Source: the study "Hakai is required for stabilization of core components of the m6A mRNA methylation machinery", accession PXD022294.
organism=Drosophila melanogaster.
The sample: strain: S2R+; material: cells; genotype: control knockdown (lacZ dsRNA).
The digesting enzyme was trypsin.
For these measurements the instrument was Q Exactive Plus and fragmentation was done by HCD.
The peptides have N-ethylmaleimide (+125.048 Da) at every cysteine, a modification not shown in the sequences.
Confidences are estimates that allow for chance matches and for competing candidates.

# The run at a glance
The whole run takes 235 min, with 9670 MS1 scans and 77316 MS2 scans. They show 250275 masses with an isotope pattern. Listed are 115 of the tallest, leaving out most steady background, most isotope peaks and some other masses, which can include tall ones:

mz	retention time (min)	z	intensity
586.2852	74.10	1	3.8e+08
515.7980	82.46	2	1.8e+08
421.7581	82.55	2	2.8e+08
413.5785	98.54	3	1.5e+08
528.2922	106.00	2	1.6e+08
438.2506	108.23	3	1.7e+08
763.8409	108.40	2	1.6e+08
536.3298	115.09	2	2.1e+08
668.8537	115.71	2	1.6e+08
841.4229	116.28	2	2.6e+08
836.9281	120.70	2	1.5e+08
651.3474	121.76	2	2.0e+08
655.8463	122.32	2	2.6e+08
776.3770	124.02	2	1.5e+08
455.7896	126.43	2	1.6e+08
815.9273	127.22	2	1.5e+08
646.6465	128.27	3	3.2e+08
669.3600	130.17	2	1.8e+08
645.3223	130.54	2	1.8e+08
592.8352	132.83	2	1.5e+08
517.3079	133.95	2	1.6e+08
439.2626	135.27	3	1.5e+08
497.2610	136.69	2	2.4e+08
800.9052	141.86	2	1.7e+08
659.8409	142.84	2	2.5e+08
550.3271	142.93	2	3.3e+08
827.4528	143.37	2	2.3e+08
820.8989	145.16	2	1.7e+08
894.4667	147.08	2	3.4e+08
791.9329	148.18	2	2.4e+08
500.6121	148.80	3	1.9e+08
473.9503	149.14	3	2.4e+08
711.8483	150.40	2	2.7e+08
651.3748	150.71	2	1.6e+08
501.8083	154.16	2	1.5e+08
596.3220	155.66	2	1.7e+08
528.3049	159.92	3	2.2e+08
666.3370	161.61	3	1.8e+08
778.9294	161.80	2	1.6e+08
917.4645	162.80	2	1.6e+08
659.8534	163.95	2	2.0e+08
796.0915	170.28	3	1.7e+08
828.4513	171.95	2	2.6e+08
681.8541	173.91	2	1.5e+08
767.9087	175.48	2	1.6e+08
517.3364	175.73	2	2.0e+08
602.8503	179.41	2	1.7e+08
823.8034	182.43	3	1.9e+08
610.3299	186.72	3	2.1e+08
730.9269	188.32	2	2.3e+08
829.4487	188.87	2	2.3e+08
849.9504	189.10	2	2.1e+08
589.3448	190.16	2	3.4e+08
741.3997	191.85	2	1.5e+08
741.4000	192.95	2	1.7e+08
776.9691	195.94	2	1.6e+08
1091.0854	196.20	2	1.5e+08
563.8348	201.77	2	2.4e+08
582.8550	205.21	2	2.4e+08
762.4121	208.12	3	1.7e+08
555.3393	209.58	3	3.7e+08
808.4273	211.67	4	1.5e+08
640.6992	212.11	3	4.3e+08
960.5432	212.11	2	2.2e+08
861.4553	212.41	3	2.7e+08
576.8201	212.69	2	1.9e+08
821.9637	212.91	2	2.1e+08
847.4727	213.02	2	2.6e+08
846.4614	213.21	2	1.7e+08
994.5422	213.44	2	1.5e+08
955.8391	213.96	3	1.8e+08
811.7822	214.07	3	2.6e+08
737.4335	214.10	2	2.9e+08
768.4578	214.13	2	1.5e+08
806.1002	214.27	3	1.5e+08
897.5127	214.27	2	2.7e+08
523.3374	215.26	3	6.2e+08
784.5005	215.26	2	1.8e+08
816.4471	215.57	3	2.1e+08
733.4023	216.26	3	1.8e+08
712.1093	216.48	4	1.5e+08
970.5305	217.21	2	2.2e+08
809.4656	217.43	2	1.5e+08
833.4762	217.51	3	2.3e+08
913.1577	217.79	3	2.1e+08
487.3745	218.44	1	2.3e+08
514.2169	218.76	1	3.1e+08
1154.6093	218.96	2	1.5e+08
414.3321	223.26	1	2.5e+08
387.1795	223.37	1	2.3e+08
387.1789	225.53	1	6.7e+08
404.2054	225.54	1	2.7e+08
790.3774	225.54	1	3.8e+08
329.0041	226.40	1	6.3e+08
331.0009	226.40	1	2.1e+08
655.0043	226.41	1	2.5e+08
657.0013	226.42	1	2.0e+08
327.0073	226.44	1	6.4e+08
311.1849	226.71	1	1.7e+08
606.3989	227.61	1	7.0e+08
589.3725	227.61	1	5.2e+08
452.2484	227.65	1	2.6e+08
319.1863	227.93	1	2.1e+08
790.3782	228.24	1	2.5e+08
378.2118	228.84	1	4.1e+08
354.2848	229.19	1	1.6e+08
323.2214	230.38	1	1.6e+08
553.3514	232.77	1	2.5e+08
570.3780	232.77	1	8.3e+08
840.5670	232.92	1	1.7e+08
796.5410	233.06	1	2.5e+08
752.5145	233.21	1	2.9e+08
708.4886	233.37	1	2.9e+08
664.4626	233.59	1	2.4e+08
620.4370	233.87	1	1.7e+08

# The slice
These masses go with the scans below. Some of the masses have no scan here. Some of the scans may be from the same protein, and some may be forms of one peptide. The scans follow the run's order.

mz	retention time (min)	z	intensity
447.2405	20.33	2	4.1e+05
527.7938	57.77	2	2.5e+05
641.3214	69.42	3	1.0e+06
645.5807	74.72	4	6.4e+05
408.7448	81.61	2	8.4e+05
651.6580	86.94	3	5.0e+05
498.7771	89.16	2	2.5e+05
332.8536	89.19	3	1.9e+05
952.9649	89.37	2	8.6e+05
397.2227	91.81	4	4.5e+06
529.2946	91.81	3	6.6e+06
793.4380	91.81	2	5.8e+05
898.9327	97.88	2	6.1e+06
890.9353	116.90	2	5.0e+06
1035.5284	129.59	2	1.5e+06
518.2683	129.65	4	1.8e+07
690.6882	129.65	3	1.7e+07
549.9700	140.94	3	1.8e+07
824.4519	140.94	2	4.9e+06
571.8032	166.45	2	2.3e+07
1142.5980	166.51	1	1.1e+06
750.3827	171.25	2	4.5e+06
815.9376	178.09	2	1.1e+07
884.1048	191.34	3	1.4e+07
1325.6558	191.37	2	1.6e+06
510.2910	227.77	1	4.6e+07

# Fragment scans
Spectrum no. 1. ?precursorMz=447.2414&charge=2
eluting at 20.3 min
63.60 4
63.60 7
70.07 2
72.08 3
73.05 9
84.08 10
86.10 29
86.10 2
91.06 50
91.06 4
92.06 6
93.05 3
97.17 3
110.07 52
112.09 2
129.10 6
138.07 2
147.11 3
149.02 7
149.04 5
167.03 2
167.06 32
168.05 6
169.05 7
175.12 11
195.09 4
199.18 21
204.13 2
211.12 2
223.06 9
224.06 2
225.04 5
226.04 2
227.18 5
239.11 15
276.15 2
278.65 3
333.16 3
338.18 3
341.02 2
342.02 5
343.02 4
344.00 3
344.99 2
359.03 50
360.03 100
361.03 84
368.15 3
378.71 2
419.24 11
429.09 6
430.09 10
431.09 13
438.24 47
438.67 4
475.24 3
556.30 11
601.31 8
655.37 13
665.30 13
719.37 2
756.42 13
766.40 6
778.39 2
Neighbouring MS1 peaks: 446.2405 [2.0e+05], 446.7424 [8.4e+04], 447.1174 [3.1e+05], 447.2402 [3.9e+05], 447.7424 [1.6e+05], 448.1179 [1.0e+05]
Fragment ions: imm H = 110.07; precursor-H2O(2+) = 438.24; b2 = 239.11; y6 = 756.42; y5 = 655.37; y3 = 419.24; y1 = 175.12; y4 = 556.30; y4(2+) = 278.65; b3 = 338.18; b4 = 475.24; imm V = 72.08; imm R-NH3 = 112.09; imm P = 70.07; a2 = 211.12; y6(2+) = 378.71
Shortlist:
- HTVHPFR (confidence 0.99)

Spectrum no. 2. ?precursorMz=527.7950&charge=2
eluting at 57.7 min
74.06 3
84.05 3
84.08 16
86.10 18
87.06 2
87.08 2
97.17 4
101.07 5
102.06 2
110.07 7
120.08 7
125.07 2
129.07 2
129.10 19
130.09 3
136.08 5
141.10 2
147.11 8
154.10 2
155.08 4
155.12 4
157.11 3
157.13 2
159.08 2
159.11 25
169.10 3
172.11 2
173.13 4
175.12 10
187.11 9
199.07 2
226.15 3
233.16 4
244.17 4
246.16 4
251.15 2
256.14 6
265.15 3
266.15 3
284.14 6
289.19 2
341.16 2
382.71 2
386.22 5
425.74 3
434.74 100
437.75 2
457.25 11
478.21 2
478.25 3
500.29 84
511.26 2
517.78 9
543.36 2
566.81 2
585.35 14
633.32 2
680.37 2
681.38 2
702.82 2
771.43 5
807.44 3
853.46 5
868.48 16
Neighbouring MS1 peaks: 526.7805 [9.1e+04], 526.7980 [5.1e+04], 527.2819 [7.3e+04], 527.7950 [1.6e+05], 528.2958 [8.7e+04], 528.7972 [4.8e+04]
Fragment ions: y7(2+) = 434.74; a2 = 159.11; y1-H2O = 129.10; y7 = 868.48; imm K-NH3 = 84.08; y5 = 585.35; b2 = 187.11; y1 = 147.11; y6(2+) = 386.22; imm Q = 101.07; y6 = 771.43; imm Q-NH3 = 84.05; y1-NH3 = 130.09; b2-H2O = 169.10; b3-H2O = 266.15; int. PWG = 341.16
Shortlist:
- SVPWGPQRK (confidence 0.65)

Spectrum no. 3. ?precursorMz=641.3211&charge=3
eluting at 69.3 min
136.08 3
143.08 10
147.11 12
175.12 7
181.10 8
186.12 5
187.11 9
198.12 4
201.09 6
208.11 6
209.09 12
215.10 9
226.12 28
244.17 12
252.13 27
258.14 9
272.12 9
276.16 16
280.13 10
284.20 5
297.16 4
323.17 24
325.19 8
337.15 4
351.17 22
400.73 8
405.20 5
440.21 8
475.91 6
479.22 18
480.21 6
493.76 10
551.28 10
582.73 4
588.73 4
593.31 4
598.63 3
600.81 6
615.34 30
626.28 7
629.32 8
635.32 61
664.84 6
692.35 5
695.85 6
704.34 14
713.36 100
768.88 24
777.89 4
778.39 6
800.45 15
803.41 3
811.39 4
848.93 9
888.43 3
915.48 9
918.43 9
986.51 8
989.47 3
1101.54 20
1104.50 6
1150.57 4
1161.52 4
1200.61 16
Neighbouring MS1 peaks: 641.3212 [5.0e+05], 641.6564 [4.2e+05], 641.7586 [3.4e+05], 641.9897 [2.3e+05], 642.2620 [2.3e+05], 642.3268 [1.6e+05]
Fragment ions: y13(2+) = 713.36; precursor-H2O(3+) = 635.32; y5 = 615.34; b2 = 226.12; y14-H2O(2+) = 768.88; b4-NH3 = 351.17; y10 = 1101.54; b5-H2O = 479.22; y11 = 1200.61; y2 = 276.16; y7 = 800.45; b7-H2O = 704.34; y1 = 147.11; b2-NH3 = 209.09; int. AA = 143.08; y9(2+) = 493.76; y10(2+) = 551.28; b3-NH3 = 280.13; b9-H2O = 918.43; int. VD-CO = 187.11; y2-H2O = 258.14; int. AAE = 272.12; y16(2+) = 848.93; y8 = 915.48; int. VD = 215.10; y7(2+) = 400.73; int. PQVD = 440.21; y9 = 986.51; int. PQV = 325.19; int. PQVDAD = 626.28; b5-NH3 = 480.21; b2-H2O = 208.11; y14(2+)+i = 778.39; int. AE = 201.09; y11(2+) = 600.81; b11-H2O = 1104.50; y12(2+) = 664.84; y3 = 405.20; int. GK = 186.12; a2 = 198.12; b3 = 297.16; b12-H2O = 1161.52; y14(2+) = 777.89; b10-H2O = 989.47; y17(3+) = 598.63; b8-H2O = 803.41; b17(2+) = 888.43
Shortlist:
- QPAAEPQVDADGKPIEEK (confidence 0.99)

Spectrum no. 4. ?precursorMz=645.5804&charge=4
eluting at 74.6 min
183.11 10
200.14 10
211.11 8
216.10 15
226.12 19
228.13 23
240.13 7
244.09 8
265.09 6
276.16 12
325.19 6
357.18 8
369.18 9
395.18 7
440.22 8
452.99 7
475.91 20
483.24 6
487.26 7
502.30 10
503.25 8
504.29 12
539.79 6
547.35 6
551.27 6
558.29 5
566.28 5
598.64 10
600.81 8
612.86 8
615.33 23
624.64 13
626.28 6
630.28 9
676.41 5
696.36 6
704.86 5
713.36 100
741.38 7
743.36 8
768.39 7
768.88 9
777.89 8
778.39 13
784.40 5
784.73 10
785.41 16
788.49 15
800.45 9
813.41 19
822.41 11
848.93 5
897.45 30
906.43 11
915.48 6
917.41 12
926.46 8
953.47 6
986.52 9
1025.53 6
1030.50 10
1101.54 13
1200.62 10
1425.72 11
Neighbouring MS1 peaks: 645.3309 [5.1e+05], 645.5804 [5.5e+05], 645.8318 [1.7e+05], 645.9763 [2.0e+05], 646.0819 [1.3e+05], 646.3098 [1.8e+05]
Fragment ions: y13(2+) = 713.36; y17(2+) = 897.45; b2 = 228.13; y5 = 615.33; y13(3+) = 475.91; int. QP = 226.12; y15(2+) = 813.41; b7 = 785.41; int. NE-CO = 216.10; y10 = 1101.54; y14(2+)+i = 778.39; y2 = 276.16; y13 = 1425.72; y23(3+) = 822.41; a2 = 200.14; y11 = 1200.62; y22(3+)+i = 784.73; y17(3+) = 598.64; y7 = 800.45; int. PAAE = 369.18; y9 = 986.52; y14-H2O(2+) = 768.88; b2-NH3 = 211.11; y11(2+) = 600.81; b4-H2O = 440.22; int. NE = 244.09; b3 = 357.18; y14(2+) = 777.89; y21(3+) = 741.38; int. PAA = 240.13; b22(3+) = 768.39; y19(2+) = 1025.53; y10(2+) = 551.27; int. PQV = 325.19; int. PQVDAD = 626.28; y8 = 915.48; y22(3+) = 784.40; y16(2+) = 848.93; y16(3+) = 566.28
Shortlist:
- LNETAKQPAAEPQVDADGKPIEEK as its M+1 isotope (confidence 0.99)

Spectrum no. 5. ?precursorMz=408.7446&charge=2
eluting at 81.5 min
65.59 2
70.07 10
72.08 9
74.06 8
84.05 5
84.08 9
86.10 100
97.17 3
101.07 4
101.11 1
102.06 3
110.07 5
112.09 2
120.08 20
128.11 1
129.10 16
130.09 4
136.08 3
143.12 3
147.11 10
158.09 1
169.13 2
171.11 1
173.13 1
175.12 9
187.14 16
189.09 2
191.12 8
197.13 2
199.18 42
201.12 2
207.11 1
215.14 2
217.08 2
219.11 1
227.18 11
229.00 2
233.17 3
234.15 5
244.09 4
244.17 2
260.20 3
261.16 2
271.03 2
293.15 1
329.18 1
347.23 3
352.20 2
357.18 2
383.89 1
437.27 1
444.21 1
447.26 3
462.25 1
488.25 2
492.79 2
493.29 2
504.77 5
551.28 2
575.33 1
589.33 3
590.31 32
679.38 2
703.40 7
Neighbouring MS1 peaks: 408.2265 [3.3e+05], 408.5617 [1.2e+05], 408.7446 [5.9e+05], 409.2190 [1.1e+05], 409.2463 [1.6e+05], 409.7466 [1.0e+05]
Fragment ions: imm L/I = 86.10; a2 = 199.18; y6 = 590.31; y1-H2O = 129.10; b2 = 227.18; y1 = 147.11; imm K-NH3 = 84.08; y7 = 703.40; y2 = 234.15; y1-NH3 = 130.09; int. GAD = 244.09; y3 = 347.23; int. LG-CO = 143.12; int. LS = 201.12; int. LGAD = 357.18; y7(2+) = 352.20; int. LS-CO = 173.13; imm K = 101.11; int. LG = 171.11; y4 = 462.25
Shortlist:
- LLGADLSK (confidence 0.98)

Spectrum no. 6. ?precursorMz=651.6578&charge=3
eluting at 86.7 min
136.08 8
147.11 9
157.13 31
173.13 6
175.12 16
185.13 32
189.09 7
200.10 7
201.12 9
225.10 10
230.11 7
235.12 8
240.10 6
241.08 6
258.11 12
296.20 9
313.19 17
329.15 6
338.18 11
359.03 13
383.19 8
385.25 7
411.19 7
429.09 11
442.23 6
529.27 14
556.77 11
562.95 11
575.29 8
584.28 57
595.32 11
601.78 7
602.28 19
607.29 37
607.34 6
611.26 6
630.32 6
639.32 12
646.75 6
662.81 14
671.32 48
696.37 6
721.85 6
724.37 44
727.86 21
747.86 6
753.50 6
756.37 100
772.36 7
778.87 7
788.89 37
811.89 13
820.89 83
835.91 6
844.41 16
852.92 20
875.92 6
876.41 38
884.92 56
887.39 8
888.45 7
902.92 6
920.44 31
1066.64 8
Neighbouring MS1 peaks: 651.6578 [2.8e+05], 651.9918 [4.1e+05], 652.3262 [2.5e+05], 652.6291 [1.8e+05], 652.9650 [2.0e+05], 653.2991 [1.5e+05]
Fragment ions: y14(2+) = 756.37; y15(2+) = 820.89; y16(2+) = 884.92; y12(2+) = 671.32; y14-CH4SO(2+) = 724.37; y16-NH3(2+) = 876.41; y11(2+) = 607.29; y15-CH4SO(2+) = 788.89; b2 = 185.13; a2 = 157.13; y17(2+) = 920.44; y13(2+) = 727.86; y16-CH4SO(2+) = 852.92; b3 = 313.19; y1 = 175.12; y12-NH3(2+) = 662.81; y15-H2O(2+) = 811.89; y12-CH4SO(2+) = 639.32; int. QE = 258.11; y10(2+) = 556.77; y11-CH4SO(2+) = 575.29; y17-CH4SO(2+) = 888.45; int. QT = 230.11; int. TS = 189.09; int. AQ = 200.10; y14-NH3(2+) = 747.86; int. AQE = 329.15; y16-H2O(2+) = 875.92; int. QE-H2O = 240.10; b4 = 442.23
Shortlist:
- LAQEGLQTSNAFM[+15.9949]GASRR (confidence 0.99)

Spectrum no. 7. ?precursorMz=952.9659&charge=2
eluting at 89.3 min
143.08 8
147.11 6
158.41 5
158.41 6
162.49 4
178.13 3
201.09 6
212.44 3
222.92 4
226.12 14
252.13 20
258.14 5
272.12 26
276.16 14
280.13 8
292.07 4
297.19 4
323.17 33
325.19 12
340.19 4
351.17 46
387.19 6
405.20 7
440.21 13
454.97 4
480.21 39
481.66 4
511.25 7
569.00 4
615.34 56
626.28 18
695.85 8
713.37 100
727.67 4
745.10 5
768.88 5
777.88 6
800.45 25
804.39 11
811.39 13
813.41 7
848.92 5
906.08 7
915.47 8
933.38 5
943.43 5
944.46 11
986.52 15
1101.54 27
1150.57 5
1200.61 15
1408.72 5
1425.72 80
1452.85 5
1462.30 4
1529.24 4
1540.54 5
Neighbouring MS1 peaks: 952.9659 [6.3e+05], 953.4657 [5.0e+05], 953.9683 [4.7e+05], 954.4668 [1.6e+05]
Against scan 3, this peptide measures about 17.02 Da lighter. The peaks in common include scan 3's y7, y8, y9, y10, y11, y13(2+), y14(2+) and y16(2+). Shifted by that mass: scan 3's b3 to 280.13.
Fragment ions: y13(2+) = 713.37; y13 = 1425.72; y5 = 615.34; b4 = 351.17; b5 = 480.21; a4 = 323.17; y10 = 1101.54; int. AAE = 272.12; y7 = 800.45; a3 = 252.13; int. PQVDAD = 626.28; y11 = 1200.61; y9 = 986.52; y2 = 276.16; int. PQ = 226.12; int. PQVD = 440.21; int. PQV = 325.19; precursor-NH3(2+) = 944.46; b8 = 804.39; y8 = 915.47; int. AA = 143.08; b3 = 280.13; y3 = 405.20; y15(2+) = 813.41; int. PQVDA = 511.25; y14(2+) = 777.88; int. AE = 201.09; y3-H2O = 387.19; y1 = 147.11; y14-H2O(2+) = 768.88; y16(2+) = 848.92; y2-H2O = 258.14; int. PIE = 340.19
Shortlist:
- [-17.0265]-QPAAEPQVDADGKPIEEK (confidence 0.99)

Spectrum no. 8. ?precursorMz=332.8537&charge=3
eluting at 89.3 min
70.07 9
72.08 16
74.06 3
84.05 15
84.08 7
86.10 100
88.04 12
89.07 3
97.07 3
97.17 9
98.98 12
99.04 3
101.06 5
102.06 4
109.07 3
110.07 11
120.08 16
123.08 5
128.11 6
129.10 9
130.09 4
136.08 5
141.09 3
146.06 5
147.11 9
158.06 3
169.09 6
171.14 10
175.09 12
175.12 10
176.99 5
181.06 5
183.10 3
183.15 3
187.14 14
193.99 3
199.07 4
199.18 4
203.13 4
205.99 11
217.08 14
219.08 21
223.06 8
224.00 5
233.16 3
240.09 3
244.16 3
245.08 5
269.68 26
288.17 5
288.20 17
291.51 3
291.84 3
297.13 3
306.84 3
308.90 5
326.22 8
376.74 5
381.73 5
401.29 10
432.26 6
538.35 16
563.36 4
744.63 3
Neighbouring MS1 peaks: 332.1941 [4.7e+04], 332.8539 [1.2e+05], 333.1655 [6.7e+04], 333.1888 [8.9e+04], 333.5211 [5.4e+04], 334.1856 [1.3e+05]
Fragment ions: imm L/I = 86.10; y4(2+) = 269.68; y2 = 288.20; y4 = 538.35; imm E-H2O = 84.05; a2 = 217.08; a1 = 88.04; imm H = 110.07; y3 = 401.29; y1 = 175.12; y5(2+) = 326.22; y7-H2O(2+) = 432.26; y6(2+) = 376.74; b2 = 245.08; imm E = 102.06; imm T = 74.06
Shortlist:
- DETIHILR (confidence 0.99)

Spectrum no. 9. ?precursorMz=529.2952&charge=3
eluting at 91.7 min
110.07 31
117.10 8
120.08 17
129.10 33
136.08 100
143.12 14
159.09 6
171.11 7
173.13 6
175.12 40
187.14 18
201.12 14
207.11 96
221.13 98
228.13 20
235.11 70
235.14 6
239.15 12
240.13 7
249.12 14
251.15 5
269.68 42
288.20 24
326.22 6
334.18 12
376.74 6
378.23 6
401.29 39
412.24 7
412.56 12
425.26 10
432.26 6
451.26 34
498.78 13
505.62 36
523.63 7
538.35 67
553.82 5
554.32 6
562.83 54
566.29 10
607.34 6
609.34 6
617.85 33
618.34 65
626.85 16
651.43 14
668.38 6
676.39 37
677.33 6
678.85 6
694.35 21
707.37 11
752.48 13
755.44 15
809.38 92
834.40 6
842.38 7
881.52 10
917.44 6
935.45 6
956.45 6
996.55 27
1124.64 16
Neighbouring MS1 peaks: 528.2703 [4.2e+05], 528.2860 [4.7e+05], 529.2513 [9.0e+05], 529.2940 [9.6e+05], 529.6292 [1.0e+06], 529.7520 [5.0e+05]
Against scan 8, the neutral mass is about 589.32 Da heavier. Shared peaks include that scan's y1, y2, y3, y4, y4(2+), y5(2+) and y6(2+). Shifted by that mass: that scan's b2 to 834.40 (b7 here).
Fragment ions: imm Y = 136.08; a2 = 207.11; b2 = 235.11; y4 = 538.35; y10-NH3(2+) = 618.34; y9(2+) = 562.83; y4(2+) = 269.68; y1 = 175.12; y3 = 401.29; y11(2+) = 676.39; y12(3+) = 505.62; y11(3+) = 451.26; y10-H2O(2+) = 617.85; imm H = 110.07; y8 = 996.55; y2 = 288.20; int. VQ = 228.13; y10(2+) = 626.85; y9 = 1124.64; y5 = 651.43; y8(2+) = 498.78; y6 = 752.48; b3 = 334.18; y7 = 881.52; y5(2+) = 326.22; y6(2+) = 376.74; b7 = 834.40; b8-H2O = 917.44; y7-H2O(2+) = 432.26; y9-H2O(2+)+i = 554.32; b8 = 935.45; y9-H2O(2+) = 553.82; int. IH = 251.15
Shortlist:
- AYVQKDETIHILR (confidence 0.99)

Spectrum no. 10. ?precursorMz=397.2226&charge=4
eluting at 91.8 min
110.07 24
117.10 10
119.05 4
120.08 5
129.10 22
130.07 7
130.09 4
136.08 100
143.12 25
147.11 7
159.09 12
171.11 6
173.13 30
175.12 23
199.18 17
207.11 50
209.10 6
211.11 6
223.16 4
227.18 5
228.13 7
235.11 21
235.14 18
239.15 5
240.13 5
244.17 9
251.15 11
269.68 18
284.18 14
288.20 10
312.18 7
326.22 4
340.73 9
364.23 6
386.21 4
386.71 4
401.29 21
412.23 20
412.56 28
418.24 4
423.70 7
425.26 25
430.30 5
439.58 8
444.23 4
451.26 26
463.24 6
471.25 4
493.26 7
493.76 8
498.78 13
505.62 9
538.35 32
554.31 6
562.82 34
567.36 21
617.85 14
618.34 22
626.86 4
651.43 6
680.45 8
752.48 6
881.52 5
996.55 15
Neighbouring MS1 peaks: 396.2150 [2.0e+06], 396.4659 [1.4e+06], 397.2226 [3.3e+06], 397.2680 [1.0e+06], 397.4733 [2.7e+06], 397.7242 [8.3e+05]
Same neutral mass as scan 9, at another charge and at about the same time. The peaks in common include scan 9's y6, y7, y8, y8(2+), y9(2+), y10(2+), y11(3+) and y12(3+).
Fragment ions: imm Y = 136.08; a2 = 207.11; y9(2+) = 562.82; y4 = 538.35; y11(3+) = 451.26; imm H = 110.07; y1 = 175.12; y10-NH3(2+) = 618.34; b2 = 235.11; y3 = 401.29; y4(2+) = 269.68; int. IL-CO = 199.18; y8 = 996.55; y10-H2O(2+) = 617.85; y8(2+) = 498.78; int. IH = 251.15; y2 = 288.20; y12(3+) = 505.62; int. VQ = 228.13; int. IHI = 364.23; y9-NH3(2+) = 554.31; y5 = 651.43; y6 = 752.48; int. IL = 227.18; y7 = 881.52; b4-H2O = 444.23; y5(2+) = 326.22; y10(2+) = 626.86; int. IH-CO = 223.16; y10(3+) = 418.24
Shortlist:
- AYVQKDETIHILR (confidence 0.99)

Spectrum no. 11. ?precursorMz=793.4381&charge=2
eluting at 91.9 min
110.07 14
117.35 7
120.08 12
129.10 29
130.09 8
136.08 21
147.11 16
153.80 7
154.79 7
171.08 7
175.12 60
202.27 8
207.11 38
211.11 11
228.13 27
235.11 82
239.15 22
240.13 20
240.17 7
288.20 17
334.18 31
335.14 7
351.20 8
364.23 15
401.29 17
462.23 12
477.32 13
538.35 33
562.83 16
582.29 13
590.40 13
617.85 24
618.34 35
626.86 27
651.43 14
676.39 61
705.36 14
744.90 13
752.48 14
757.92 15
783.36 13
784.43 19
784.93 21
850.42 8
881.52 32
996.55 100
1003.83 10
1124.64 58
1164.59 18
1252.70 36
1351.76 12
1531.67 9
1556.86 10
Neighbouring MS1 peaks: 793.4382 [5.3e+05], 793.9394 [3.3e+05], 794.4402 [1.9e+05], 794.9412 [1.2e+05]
Same neutral mass as scan 10, in a different charge state and at about the same time. The peaks in common include scan 10's y3, y4, y5, y6, y7, y8, y9(2+) and y10(2+).
Fragment ions: y8 = 996.55; b2 = 235.11; y11(2+) = 676.39; y1 = 175.12; y9 = 1124.64; a2 = 207.11; y10 = 1252.70; y10-NH3(2+) = 618.34; y4 = 538.35; y7 = 881.52; b3 = 334.18; int. VQ = 228.13; y10(2+) = 626.86; y10-H2O(2+) = 617.85; precursor-NH3(2+) = 784.93; imm Y = 136.08; precursor-H2O(2+) = 784.43; y2 = 288.20; y3 = 401.29; y9(2+) = 562.83; int. IHI = 364.23; y12(2+) = 757.92; y6 = 752.48; y5 = 651.43; b6 = 705.36; imm H = 110.07; int. IHIL = 477.32; y11 = 1351.76; b4 = 462.23
Shortlist:
- AYVQKDETIHILR (confidence 0.99)

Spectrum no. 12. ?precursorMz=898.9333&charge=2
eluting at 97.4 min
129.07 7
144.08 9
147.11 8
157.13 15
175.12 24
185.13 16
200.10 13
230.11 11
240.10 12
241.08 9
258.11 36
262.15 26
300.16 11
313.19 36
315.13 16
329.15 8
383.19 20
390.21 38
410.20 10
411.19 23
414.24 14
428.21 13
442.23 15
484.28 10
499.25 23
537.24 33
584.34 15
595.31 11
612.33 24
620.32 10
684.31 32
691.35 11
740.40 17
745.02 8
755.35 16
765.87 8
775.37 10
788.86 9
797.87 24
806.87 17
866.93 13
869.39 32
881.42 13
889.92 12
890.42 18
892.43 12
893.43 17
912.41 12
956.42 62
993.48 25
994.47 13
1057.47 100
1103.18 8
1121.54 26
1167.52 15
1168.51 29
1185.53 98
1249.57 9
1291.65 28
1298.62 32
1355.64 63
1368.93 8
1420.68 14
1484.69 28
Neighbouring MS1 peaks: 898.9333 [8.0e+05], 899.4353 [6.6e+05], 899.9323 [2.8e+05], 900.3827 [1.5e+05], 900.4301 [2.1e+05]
Relative to scan 6, this peptide measures about 156.10 Da lighter. Recurring here: that scan's b2, b3, b4 and y1. Moved by the same mass, divided by the ion's charge: that scan's y16(2+) to 806.87 (y15(2+) here).
Fragment ions: y10 = 1057.47; y11 = 1185.53; y13 = 1355.64; y9 = 956.42; y4 = 390.21; b3 = 313.19; int. QE = 258.11; y5 = 537.24; y6 = 684.31; y12 = 1298.62; y8 = 869.39; y11-NH3 = 1168.51; y14 = 1484.69; y13-CH4SO = 1291.65; y11-CH4SO = 1121.54; y2 = 262.15; y10-CH4SO = 993.48; y1 = 175.12; y15-H2O(2+) = 797.87; b6 = 612.33; b5 = 499.25; precursor-NH3(2+) = 890.42; b7 = 740.40; y15(2+) = 806.87; y7 = 755.35; b2 = 185.13; int. QEG = 315.13; y11-H2O = 1167.52; b4 = 442.23; a2 = 157.13; a6 = 584.34; a4 = 414.24; y14-CH4SO = 1420.68; int. AQ = 200.10; precursor-CH4SO(2+) = 866.93; int. QEGL = 428.21; y9-CH4SO = 892.43; precursor-H2O(2+) = 889.92; int. QE-H2O = 240.10; b6-NH3 = 595.31; int. QT = 230.11; y7-CH4SO = 691.35; int. EGL = 300.16; y6-CH4SO = 620.32; int. AQE = 329.15; int. GA = 129.07
Shortlist:
- LAQEGLQTSNAFM[+15.9949]GASR (confidence 0.99)

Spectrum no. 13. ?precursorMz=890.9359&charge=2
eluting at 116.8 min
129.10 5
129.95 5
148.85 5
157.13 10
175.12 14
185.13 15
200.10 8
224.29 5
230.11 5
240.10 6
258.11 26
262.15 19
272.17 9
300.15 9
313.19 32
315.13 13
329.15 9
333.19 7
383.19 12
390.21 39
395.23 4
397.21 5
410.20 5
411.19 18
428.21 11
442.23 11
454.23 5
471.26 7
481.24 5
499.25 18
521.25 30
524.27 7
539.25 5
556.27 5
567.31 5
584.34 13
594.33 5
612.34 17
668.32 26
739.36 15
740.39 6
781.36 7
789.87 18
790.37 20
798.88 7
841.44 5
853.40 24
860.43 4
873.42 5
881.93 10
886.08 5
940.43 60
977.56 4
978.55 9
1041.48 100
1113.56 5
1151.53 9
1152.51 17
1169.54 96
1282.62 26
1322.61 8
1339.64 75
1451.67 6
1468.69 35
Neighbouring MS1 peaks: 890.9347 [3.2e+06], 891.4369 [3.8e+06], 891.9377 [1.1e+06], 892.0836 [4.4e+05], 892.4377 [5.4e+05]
Against scan 12, the neutral mass is about 15.99 Da lighter. Recurring here: that scan's b3, b4, b5, b6, b7, y1, y2 and y4. Moved by the same mass: that scan's y5 to 521.25, y6 to 668.32, y7 to 739.36, y8 to 853.40, y9 to 940.43.
Fragment ions: y10 = 1041.48; y11 = 1169.54; y13 = 1339.64; y9 = 940.43; y4 = 390.21; y14 = 1468.69; b3 = 313.19; y5 = 521.25; y12 = 1282.62; int. QE = 258.11; y6 = 668.32; y8 = 853.40; y15-NH3(2+) = 790.37; y2 = 262.15; y15-H2O(2+) = 789.87; b5 = 499.25; b6 = 612.34; y11-NH3 = 1152.51; b2 = 185.13; y7 = 739.36; y1 = 175.12; a6 = 584.34; int. QEG = 315.13; b4 = 442.23; int. QEGL = 428.21; a2 = 157.13; precursor-H2O(2+) = 881.93; y11-H2O = 1151.53; int. EGL = 300.15; int. AQE = 329.15; int. AQ = 200.10; y13-NH3 = 1322.61; a5 = 471.26; y3 = 333.19; y15(2+) = 798.88; b7 = 740.39; y14-NH3 = 1451.67; int. QE-H2O = 240.10; b6-H2O = 594.33; b5-H2O = 481.24; b11 = 1113.56; int. QT = 230.11; b8 = 841.44
Shortlist:
- LAQEGLQTSNAFMGASR (confidence 0.99)

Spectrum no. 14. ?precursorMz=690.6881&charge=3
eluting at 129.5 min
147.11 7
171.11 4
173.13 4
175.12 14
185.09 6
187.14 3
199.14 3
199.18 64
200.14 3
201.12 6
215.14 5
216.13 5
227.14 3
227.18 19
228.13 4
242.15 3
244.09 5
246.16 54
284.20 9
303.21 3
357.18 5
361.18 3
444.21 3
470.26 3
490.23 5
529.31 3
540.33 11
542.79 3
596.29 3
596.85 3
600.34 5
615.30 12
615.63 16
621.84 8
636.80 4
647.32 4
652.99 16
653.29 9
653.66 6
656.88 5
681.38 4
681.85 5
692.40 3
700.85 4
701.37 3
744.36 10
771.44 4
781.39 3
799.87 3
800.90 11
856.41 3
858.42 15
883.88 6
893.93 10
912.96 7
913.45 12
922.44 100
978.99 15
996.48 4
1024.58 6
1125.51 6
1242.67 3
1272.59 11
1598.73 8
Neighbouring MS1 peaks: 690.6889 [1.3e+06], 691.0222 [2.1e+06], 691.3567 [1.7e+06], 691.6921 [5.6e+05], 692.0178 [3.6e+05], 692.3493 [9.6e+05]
Fragment ions: y16(2+) = 922.44; a2 = 199.18; y2 = 246.16; b2 = 227.18; y17(3+) = 652.99; y16(3+)+i = 615.63; y17(2+) = 978.99; y14(2+) = 858.42; y1 = 175.12; y16(3+) = 615.30; b16(2+)+i = 913.45; y10 = 1272.59; y13(2+) = 800.90; y12(2+) = 744.36; y15(2+) = 893.93; y5 = 653.29; b3 = 284.20; b16(2+) = 912.96; y9 = 1125.51; int. LS = 201.12; int. GAD = 244.09; int. LGAD = 357.18; y4 = 490.23; int. SK = 216.13; int. LG = 171.11; y8 = 996.48; y11(2+) = 700.85; y10(2+) = 636.80; int. LS-CO = 173.13; b5 = 470.26; y3 = 361.18; y15(3+) = 596.29; int. LGA = 242.15; y6 = 781.39
Shortlist:
- LLGADLSKFETNKYEDAR (confidence 0.99)

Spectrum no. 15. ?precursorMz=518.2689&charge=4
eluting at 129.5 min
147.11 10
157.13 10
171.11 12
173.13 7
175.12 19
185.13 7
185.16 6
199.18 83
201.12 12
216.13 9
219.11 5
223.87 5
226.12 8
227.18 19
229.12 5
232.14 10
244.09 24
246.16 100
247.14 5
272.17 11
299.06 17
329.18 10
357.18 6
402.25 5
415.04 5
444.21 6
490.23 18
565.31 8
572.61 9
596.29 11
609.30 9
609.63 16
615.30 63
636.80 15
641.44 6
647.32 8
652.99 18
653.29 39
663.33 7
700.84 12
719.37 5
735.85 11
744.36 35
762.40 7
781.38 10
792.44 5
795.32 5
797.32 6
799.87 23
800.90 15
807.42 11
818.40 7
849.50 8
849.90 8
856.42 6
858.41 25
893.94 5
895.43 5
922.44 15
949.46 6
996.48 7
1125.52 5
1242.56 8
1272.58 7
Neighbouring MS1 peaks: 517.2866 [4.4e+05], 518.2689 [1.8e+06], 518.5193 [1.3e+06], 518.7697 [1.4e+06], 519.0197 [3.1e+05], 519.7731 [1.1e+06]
The same neutral mass as scan 14, in a different charge state and at about the same time. Shared peaks include scan 14's y12(2+), y13(2+), y14(2+), y15(2+), y15(3+), y16(2+), y16(3+) and y17(3+).
Fragment ions: y2 = 246.16; a2 = 199.18; y16(3+) = 615.30; y5 = 653.29; y12(2+) = 744.36; y14(2+) = 858.41; int. GAD = 244.09; b2 = 227.18; y1 = 175.12; y17(3+) = 652.99; y4 = 490.23; y13(2+) = 800.90; y10(2+) = 636.80; y16(2+) = 922.44; int. LS = 201.12; int. LG = 171.11; y11(2+) = 700.84; y12-NH3(2+) = 735.85; y15(3+) = 596.29; y6 = 781.38; int. SK = 216.13; y14(3+) = 572.61; y14-NH3(2+) = 849.90; y10 = 1272.58; y8 = 996.48; int. LS-CO = 173.13; int. LGAD = 357.18; int. DL = 229.12; y9 = 1125.52; y7 = 895.43; y15(2+) = 893.94
Shortlist:
- LLGADLSKFETNKYEDAR (confidence 0.99)

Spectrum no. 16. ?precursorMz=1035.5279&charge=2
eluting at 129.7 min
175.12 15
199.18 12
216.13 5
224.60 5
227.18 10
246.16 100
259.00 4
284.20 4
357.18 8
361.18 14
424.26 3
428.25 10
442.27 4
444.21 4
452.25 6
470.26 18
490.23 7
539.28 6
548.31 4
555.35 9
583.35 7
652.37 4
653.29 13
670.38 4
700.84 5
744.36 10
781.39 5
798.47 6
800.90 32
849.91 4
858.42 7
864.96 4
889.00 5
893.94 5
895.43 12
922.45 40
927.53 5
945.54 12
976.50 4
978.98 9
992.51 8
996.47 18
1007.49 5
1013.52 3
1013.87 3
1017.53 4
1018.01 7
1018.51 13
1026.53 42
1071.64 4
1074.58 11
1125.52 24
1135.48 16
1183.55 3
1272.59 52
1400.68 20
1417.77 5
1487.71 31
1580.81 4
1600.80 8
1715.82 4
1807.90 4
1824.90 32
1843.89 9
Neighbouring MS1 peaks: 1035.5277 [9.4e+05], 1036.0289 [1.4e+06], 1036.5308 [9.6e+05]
The same neutral mass as scan 14, at another charge and at about the same time. Recurring here: scan 14's y10, y11(2+), y12(2+), y13(2+), y14(2+), y15(2+), y16(2+) and y17(2+).
Fragment ions: y2 = 246.16; y10 = 1272.59; precursor-H2O(2+) = 1026.53; y16(2+) = 922.45; b16 = 1824.90; y13(2+) = 800.90; y12 = 1487.71; y9 = 1125.52; y11 = 1400.68; b5 = 470.26; y8 = 996.47; y1 = 175.12; y3 = 361.18; y5 = 653.29; y7 = 895.43; b9 = 945.54; a2 = 199.18; b10 = 1074.58; b2 = 227.18; y12(2+) = 744.36; y17(2+) = 978.98; a6 = 555.35; y16 = 1843.89; y13 = 1600.80; int. LGAD = 357.18; y14(2+) = 858.42; y4 = 490.23; b6 = 583.35; b8 = 798.47; b5-H2O = 452.25; y6 = 781.39; y15(2+) = 893.94; b9-H2O = 927.53; b13 = 1417.77; int. SK = 216.13; y11(2+) = 700.84; y14 = 1715.82; b3 = 284.20; a5 = 442.27; b7-H2O = 652.37; y14-NH3(2+) = 849.91; b7 = 670.38
Shortlist:
- LLGADLSKFETNKYEDAR (confidence 0.99)

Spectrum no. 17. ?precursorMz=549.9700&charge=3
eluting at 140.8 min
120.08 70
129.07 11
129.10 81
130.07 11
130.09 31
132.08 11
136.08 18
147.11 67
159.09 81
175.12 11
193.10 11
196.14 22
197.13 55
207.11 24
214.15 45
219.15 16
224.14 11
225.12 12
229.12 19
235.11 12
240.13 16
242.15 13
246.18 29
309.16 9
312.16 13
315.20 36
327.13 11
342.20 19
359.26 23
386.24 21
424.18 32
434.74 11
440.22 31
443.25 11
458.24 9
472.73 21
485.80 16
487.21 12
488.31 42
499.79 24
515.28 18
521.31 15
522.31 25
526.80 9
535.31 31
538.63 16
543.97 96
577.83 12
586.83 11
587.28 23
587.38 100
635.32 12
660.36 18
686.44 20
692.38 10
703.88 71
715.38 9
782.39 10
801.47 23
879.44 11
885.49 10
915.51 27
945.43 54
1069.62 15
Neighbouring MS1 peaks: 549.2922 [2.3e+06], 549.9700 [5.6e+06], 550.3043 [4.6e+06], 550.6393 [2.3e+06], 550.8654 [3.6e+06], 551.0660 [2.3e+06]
Fragment ions: y5 = 587.38; precursor-H2O(3+) = 543.97; y1-H2O = 129.10; y12(2+) = 703.88; imm F = 120.08; y1 = 147.11; b8-NH3 = 945.43; a2 = 214.15; y4 = 488.31; y1-NH3 = 130.09; y2 = 246.18; y8 = 915.51; y9(2+) = 522.31; int. SF-CO = 207.11; b5-H2O = 587.28; y3 = 359.26; y7 = 801.47; b8-H2O(2+) = 472.73; y6 = 686.44; int. VE = 229.12; int. VEL = 342.20; y11(2+) = 660.36; b3-NH3 = 312.16; b2 = 242.15; int. SF = 235.11; y10-H2O(2+) = 577.83; b2-NH3 = 225.12; int. EKND = 487.21; y10(2+) = 586.83; b2-H2O = 224.14; b4-H2O = 458.24; b6-H2O = 715.38
Shortlist:
- QLSFEKNDVVELVK (confidence 0.99)
Probably co-isolated: KFRPELNLAPPNDWEAPAK, 4+, precursor 549.04. Ions: y3 = 315.20; y4 = 386.24; y5 = 515.28; b7 = 885.49; b9 = 1069.62

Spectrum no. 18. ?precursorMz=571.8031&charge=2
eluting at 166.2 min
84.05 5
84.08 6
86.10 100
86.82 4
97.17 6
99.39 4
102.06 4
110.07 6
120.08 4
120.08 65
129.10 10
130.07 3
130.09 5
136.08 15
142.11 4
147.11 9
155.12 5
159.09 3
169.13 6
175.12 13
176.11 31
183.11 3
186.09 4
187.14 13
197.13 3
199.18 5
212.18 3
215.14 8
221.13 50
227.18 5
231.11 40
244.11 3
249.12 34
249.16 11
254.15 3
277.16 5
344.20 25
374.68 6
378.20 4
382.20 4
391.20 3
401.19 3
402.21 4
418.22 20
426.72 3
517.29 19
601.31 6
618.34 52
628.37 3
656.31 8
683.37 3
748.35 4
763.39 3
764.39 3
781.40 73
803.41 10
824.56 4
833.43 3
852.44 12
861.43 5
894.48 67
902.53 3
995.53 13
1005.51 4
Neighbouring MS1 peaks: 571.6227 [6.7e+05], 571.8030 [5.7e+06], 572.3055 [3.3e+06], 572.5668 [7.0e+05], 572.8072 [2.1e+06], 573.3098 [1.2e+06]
Fragment ions: imm L/I = 86.10; y6 = 781.40; y7 = 894.48; imm F = 120.08; y5 = 618.34; a2 = 221.13; b2-H2O = 231.11; b2 = 249.12; b3-H2O = 344.20; y3 = 418.22; y4 = 517.29; imm Y = 136.08; y8 = 995.53; y1 = 175.12; int. TL-CO = 187.14; int. LY-CO = 249.16; int. TL = 215.14; y5-NH3 = 601.31; int. LY = 277.16; int. TLY = 378.20; y6-H2O(2+) = 382.20; int. GW = 244.11; imm W = 159.09; y6(2+) = 391.20; y3-NH3 = 401.19; b7-H2O = 764.39; int. TL-H2O = 197.13; y6-H2O = 763.39
Shortlist:
- FTLYTVGWR (confidence 0.99)

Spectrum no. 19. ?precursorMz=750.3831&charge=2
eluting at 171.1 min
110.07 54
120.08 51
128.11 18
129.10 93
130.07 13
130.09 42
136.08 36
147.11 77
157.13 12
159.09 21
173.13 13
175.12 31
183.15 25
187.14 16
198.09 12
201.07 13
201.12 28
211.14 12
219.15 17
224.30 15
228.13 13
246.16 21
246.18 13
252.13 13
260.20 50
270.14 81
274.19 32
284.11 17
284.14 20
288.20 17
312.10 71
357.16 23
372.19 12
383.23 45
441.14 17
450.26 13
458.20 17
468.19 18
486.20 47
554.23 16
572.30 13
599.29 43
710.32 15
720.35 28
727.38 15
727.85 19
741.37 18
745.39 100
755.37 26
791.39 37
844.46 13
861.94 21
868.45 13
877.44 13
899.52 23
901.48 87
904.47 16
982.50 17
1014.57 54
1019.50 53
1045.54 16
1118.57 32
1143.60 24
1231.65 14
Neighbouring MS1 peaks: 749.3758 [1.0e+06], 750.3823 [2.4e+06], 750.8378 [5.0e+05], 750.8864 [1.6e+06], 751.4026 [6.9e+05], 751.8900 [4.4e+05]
Fragment ions: y6 = 745.39; y1-H2O = 129.10; y8 = 901.48; y1 = 147.11; y9 = 1014.57; y2 = 260.20; b3 = 486.20; b4 = 599.29; y1-NH3 = 130.09; b6 = 755.37; y10 = 1143.60; b2 = 357.16; precursor-H2O(2+) = 741.37; b3-H2O = 468.19; a3 = 458.20; y6-H2O = 727.38; a1 = 201.07; y10(2+) = 572.30; y7 = 844.46
Shortlist:
- CKELGVGSCILK (confidence 0.99)

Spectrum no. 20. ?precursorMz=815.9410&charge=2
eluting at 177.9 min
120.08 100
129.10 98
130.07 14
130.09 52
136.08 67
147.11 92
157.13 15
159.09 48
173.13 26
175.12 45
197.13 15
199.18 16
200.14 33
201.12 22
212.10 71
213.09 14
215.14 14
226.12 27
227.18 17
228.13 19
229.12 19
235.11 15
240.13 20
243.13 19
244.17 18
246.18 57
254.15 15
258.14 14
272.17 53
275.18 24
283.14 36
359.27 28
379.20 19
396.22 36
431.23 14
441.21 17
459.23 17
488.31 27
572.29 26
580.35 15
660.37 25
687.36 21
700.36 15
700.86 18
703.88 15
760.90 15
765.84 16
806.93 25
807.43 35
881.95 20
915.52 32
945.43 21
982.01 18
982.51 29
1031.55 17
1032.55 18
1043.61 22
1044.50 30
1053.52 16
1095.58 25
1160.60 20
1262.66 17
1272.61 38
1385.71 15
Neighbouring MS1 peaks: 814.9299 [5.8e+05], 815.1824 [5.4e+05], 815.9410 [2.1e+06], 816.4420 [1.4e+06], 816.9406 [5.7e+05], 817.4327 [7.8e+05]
Relative to scan 17, the neutral mass is about 17.02 Da lighter. Shared peaks include scan 17's y1, y2, y3, y4, y8, y11(2+) and y12(2+).
Fragment ions: imm F = 120.08; y1-H2O = 129.10; y1 = 147.11; y2 = 246.18; y1-NH3 = 130.09; b11 = 1272.61; precursor-NH3(2+) = 807.43; y8 = 915.52; b9 = 1044.50; y3 = 359.27; y4 = 488.31; b10(2+) = 572.29; y11(2+) = 660.37; precursor-H2O(2+) = 806.93; y9 = 1043.61; b8 = 945.43; b4-H2O = 441.21; b4 = 459.23; a2 = 197.13; y12(2+) = 703.88; a4 = 431.23
Shortlist:
- [-17.0265]-QLSFEKNDVVELVK (confidence 0.99)

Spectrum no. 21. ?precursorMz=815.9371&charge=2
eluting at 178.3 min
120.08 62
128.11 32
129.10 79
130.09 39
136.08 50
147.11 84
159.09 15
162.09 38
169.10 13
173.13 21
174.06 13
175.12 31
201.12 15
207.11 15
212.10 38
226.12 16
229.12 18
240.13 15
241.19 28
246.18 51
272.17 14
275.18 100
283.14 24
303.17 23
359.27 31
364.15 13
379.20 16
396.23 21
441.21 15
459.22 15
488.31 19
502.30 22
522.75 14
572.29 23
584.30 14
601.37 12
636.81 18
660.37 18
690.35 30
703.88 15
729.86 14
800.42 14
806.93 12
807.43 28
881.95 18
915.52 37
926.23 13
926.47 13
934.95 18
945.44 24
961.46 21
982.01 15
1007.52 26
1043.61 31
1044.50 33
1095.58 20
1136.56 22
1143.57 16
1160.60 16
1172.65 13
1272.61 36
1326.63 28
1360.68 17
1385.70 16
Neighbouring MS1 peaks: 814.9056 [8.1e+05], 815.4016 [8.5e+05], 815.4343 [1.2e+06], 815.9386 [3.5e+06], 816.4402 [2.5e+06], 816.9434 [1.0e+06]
The same precursor as scan 20 and at about the same time. Shared peaks include that scan's y1, y2, y3, y4, y8, y9, y11(2+) and y12(2+).
Fragment ions: y1 = 147.11; y1-H2O = 129.10; imm F = 120.08; y2 = 246.18; y1-NH3 = 130.09; y8 = 915.52; b11 = 1272.61; b9 = 1044.50; y3 = 359.27; y9 = 1043.61; precursor-NH3(2+) = 807.43; b8 = 945.44; b10(2+) = 572.29; int. LS-CO = 173.13; y4 = 488.31; int. VE = 229.12; b11(2+) = 636.81; y11(2+) = 660.37; b10 = 1143.57; b12 = 1385.70; b4-H2O = 441.21; b2-H2O = 207.11; b4 = 459.22; y12(2+) = 703.88; int. LS = 201.12; b9(2+) = 522.75; y10 = 1172.65; int. SFE = 364.15; precursor-H2O(2+) = 806.93
Shortlist:
- [-17.0265]-QLSFEKNDVVELVK (confidence 0.99)

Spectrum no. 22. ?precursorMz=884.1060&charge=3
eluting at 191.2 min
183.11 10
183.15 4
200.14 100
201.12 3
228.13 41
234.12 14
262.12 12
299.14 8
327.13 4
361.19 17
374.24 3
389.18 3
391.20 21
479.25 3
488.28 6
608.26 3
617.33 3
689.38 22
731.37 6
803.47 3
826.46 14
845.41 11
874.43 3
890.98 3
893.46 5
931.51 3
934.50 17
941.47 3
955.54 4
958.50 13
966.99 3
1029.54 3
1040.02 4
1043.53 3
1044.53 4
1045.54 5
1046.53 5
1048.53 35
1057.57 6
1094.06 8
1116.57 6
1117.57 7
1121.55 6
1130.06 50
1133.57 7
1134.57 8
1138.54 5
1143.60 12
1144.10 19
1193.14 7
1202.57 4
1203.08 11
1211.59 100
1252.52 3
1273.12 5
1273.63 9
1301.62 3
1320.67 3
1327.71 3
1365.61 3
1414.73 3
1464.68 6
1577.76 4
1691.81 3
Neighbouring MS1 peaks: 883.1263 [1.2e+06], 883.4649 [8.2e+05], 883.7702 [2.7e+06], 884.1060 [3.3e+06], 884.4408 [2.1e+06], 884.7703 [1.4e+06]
Fragment ions: a2 = 200.14; y19(2+) = 1211.59; y18(2+) = 1130.06; b2 = 228.13; y17(2+) = 1048.53; b3 = 391.20; y16(2+) = 934.50; y14(2+) = 826.46; y8 = 958.50; y7 = 845.41; y19-NH3(2+) = 1203.08; int. YY-CO = 299.14; y4 = 488.28; y6 = 731.37; y18-NH3(2+) = 1121.55; y9 = 1057.57; b18(2+) = 1138.54; y17-NH3(2+) = 1040.02; int. YY = 327.13; y15(2+) = 890.98; y3 = 374.24; b13 = 1691.81; y8-NH3 = 941.47; y5 = 617.33
Shortlist:
- NIYYCSEPIRDLVLNNENNIK as its M+1 isotope (confidence 0.99)

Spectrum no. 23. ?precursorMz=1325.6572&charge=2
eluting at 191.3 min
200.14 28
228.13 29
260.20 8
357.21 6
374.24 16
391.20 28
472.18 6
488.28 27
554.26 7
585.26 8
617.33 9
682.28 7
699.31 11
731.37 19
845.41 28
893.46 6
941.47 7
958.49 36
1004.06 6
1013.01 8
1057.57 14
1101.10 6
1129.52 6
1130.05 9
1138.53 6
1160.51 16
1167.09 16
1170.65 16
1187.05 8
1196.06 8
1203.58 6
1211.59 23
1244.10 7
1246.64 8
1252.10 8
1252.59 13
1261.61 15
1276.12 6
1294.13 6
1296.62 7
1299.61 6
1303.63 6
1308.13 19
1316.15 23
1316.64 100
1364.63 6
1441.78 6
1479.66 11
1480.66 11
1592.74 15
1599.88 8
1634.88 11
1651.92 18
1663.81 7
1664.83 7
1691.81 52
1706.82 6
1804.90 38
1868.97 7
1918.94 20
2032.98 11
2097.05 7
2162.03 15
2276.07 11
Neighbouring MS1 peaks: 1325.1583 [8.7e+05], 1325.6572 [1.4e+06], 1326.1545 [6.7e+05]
Fragment ions: precursor-NH3(2+) = 1316.64; b13 = 1691.81; b14 = 1804.90; y8 = 958.49; b2 = 228.13; a2 = 200.14; y7 = 845.41; b3 = 391.20; y4 = 488.28; y19(2+) = 1211.59; precursor-H2O(2+) = 1316.15; b15 = 1918.94; y6 = 731.37; y14 = 1651.92; y10 = 1170.65; y3 = 374.24; b12 = 1592.74; b17 = 2162.03; y9 = 1057.57; b20(2+)+i = 1252.59; b11+i = 1480.66; b18 = 2276.07; y14-NH3 = 1634.88; b16 = 2032.98; b11 = 1479.66; y18(2+) = 1130.05; y5 = 617.33; y2 = 260.20; b19-NH3(2+) = 1187.05; b20(2+) = 1252.10; a13 = 1663.81; b4 = 554.26; y8-NH3 = 941.47; y3-NH3 = 357.21; b10 = 1364.63; int. NNEN = 472.18; b18(2+) = 1138.53; y12 = 1441.78
Shortlist:
- NIYYCSEPIRDLVLNNENNIK as its M+1 isotope (confidence 0.99)

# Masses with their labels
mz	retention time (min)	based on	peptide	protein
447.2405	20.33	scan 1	HTVHPFR	Nsun2
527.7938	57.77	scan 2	SVPWGPQRK (uncertain)	Nsun2, if the peptide is right
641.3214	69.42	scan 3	QPAAEPQVDADGKPIEEK	Nsun2
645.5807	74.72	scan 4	LNETAKQPAAEPQVDADGKPIEEK as its M+1 isotope	Nsun2
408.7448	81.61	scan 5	LLGADLSK	Nsun2
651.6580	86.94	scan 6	LAQEGLQTSNAFM[+15.9949]GASRR	Nsun2
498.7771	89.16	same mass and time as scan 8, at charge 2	DETIHILR	Nsun2
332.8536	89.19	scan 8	DETIHILR	Nsun2
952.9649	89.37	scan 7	[-17.0265]-QPAAEPQVDADGKPIEEK	Nsun2
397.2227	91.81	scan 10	AYVQKDETIHILR	Nsun2
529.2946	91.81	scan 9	AYVQKDETIHILR	Nsun2
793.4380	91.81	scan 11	AYVQKDETIHILR	Nsun2
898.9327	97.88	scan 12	LAQEGLQTSNAFM[+15.9949]GASR	Nsun2
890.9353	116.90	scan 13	LAQEGLQTSNAFMGASR	Nsun2
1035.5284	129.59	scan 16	LLGADLSKFETNKYEDAR	Nsun2
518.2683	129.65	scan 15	LLGADLSKFETNKYEDAR	Nsun2
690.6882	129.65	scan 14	LLGADLSKFETNKYEDAR	Nsun2
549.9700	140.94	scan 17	QLSFEKNDVVELVK	Nsun2
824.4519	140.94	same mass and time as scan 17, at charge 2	QLSFEKNDVVELVK	Nsun2
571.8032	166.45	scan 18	FTLYTVGWR	Nsun2
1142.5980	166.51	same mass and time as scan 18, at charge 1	FTLYTVGWR	Nsun2
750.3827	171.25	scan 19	CKELGVGSCILK	Nsun2
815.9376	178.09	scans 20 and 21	[-17.0265]-QLSFEKNDVVELVK	Nsun2
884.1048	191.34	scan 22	NIYYCSEPIRDLVLNNENNIK as its M+1 isotope	Nsun2
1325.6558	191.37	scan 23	NIYYCSEPIRDLVLNNENNIK as its M+1 isotope	Nsun2
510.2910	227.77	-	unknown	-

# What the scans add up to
- Scans 1, 3, 4, 5, 6, 7, 8, 9, 10, 11, 12, 13, 14, 15, 16, 17, 18, 19, 20, 21, 22 and 23: 13 peptides of tRNA (cytosine(34)-C(5))-methyltransferase (Nsun2, Q9W4M9). These scans cover residues 434-471, 531-551, 567-591, 625-636, 642-650 and 657-687 of its 746 residues. Scan 2 may belong here too.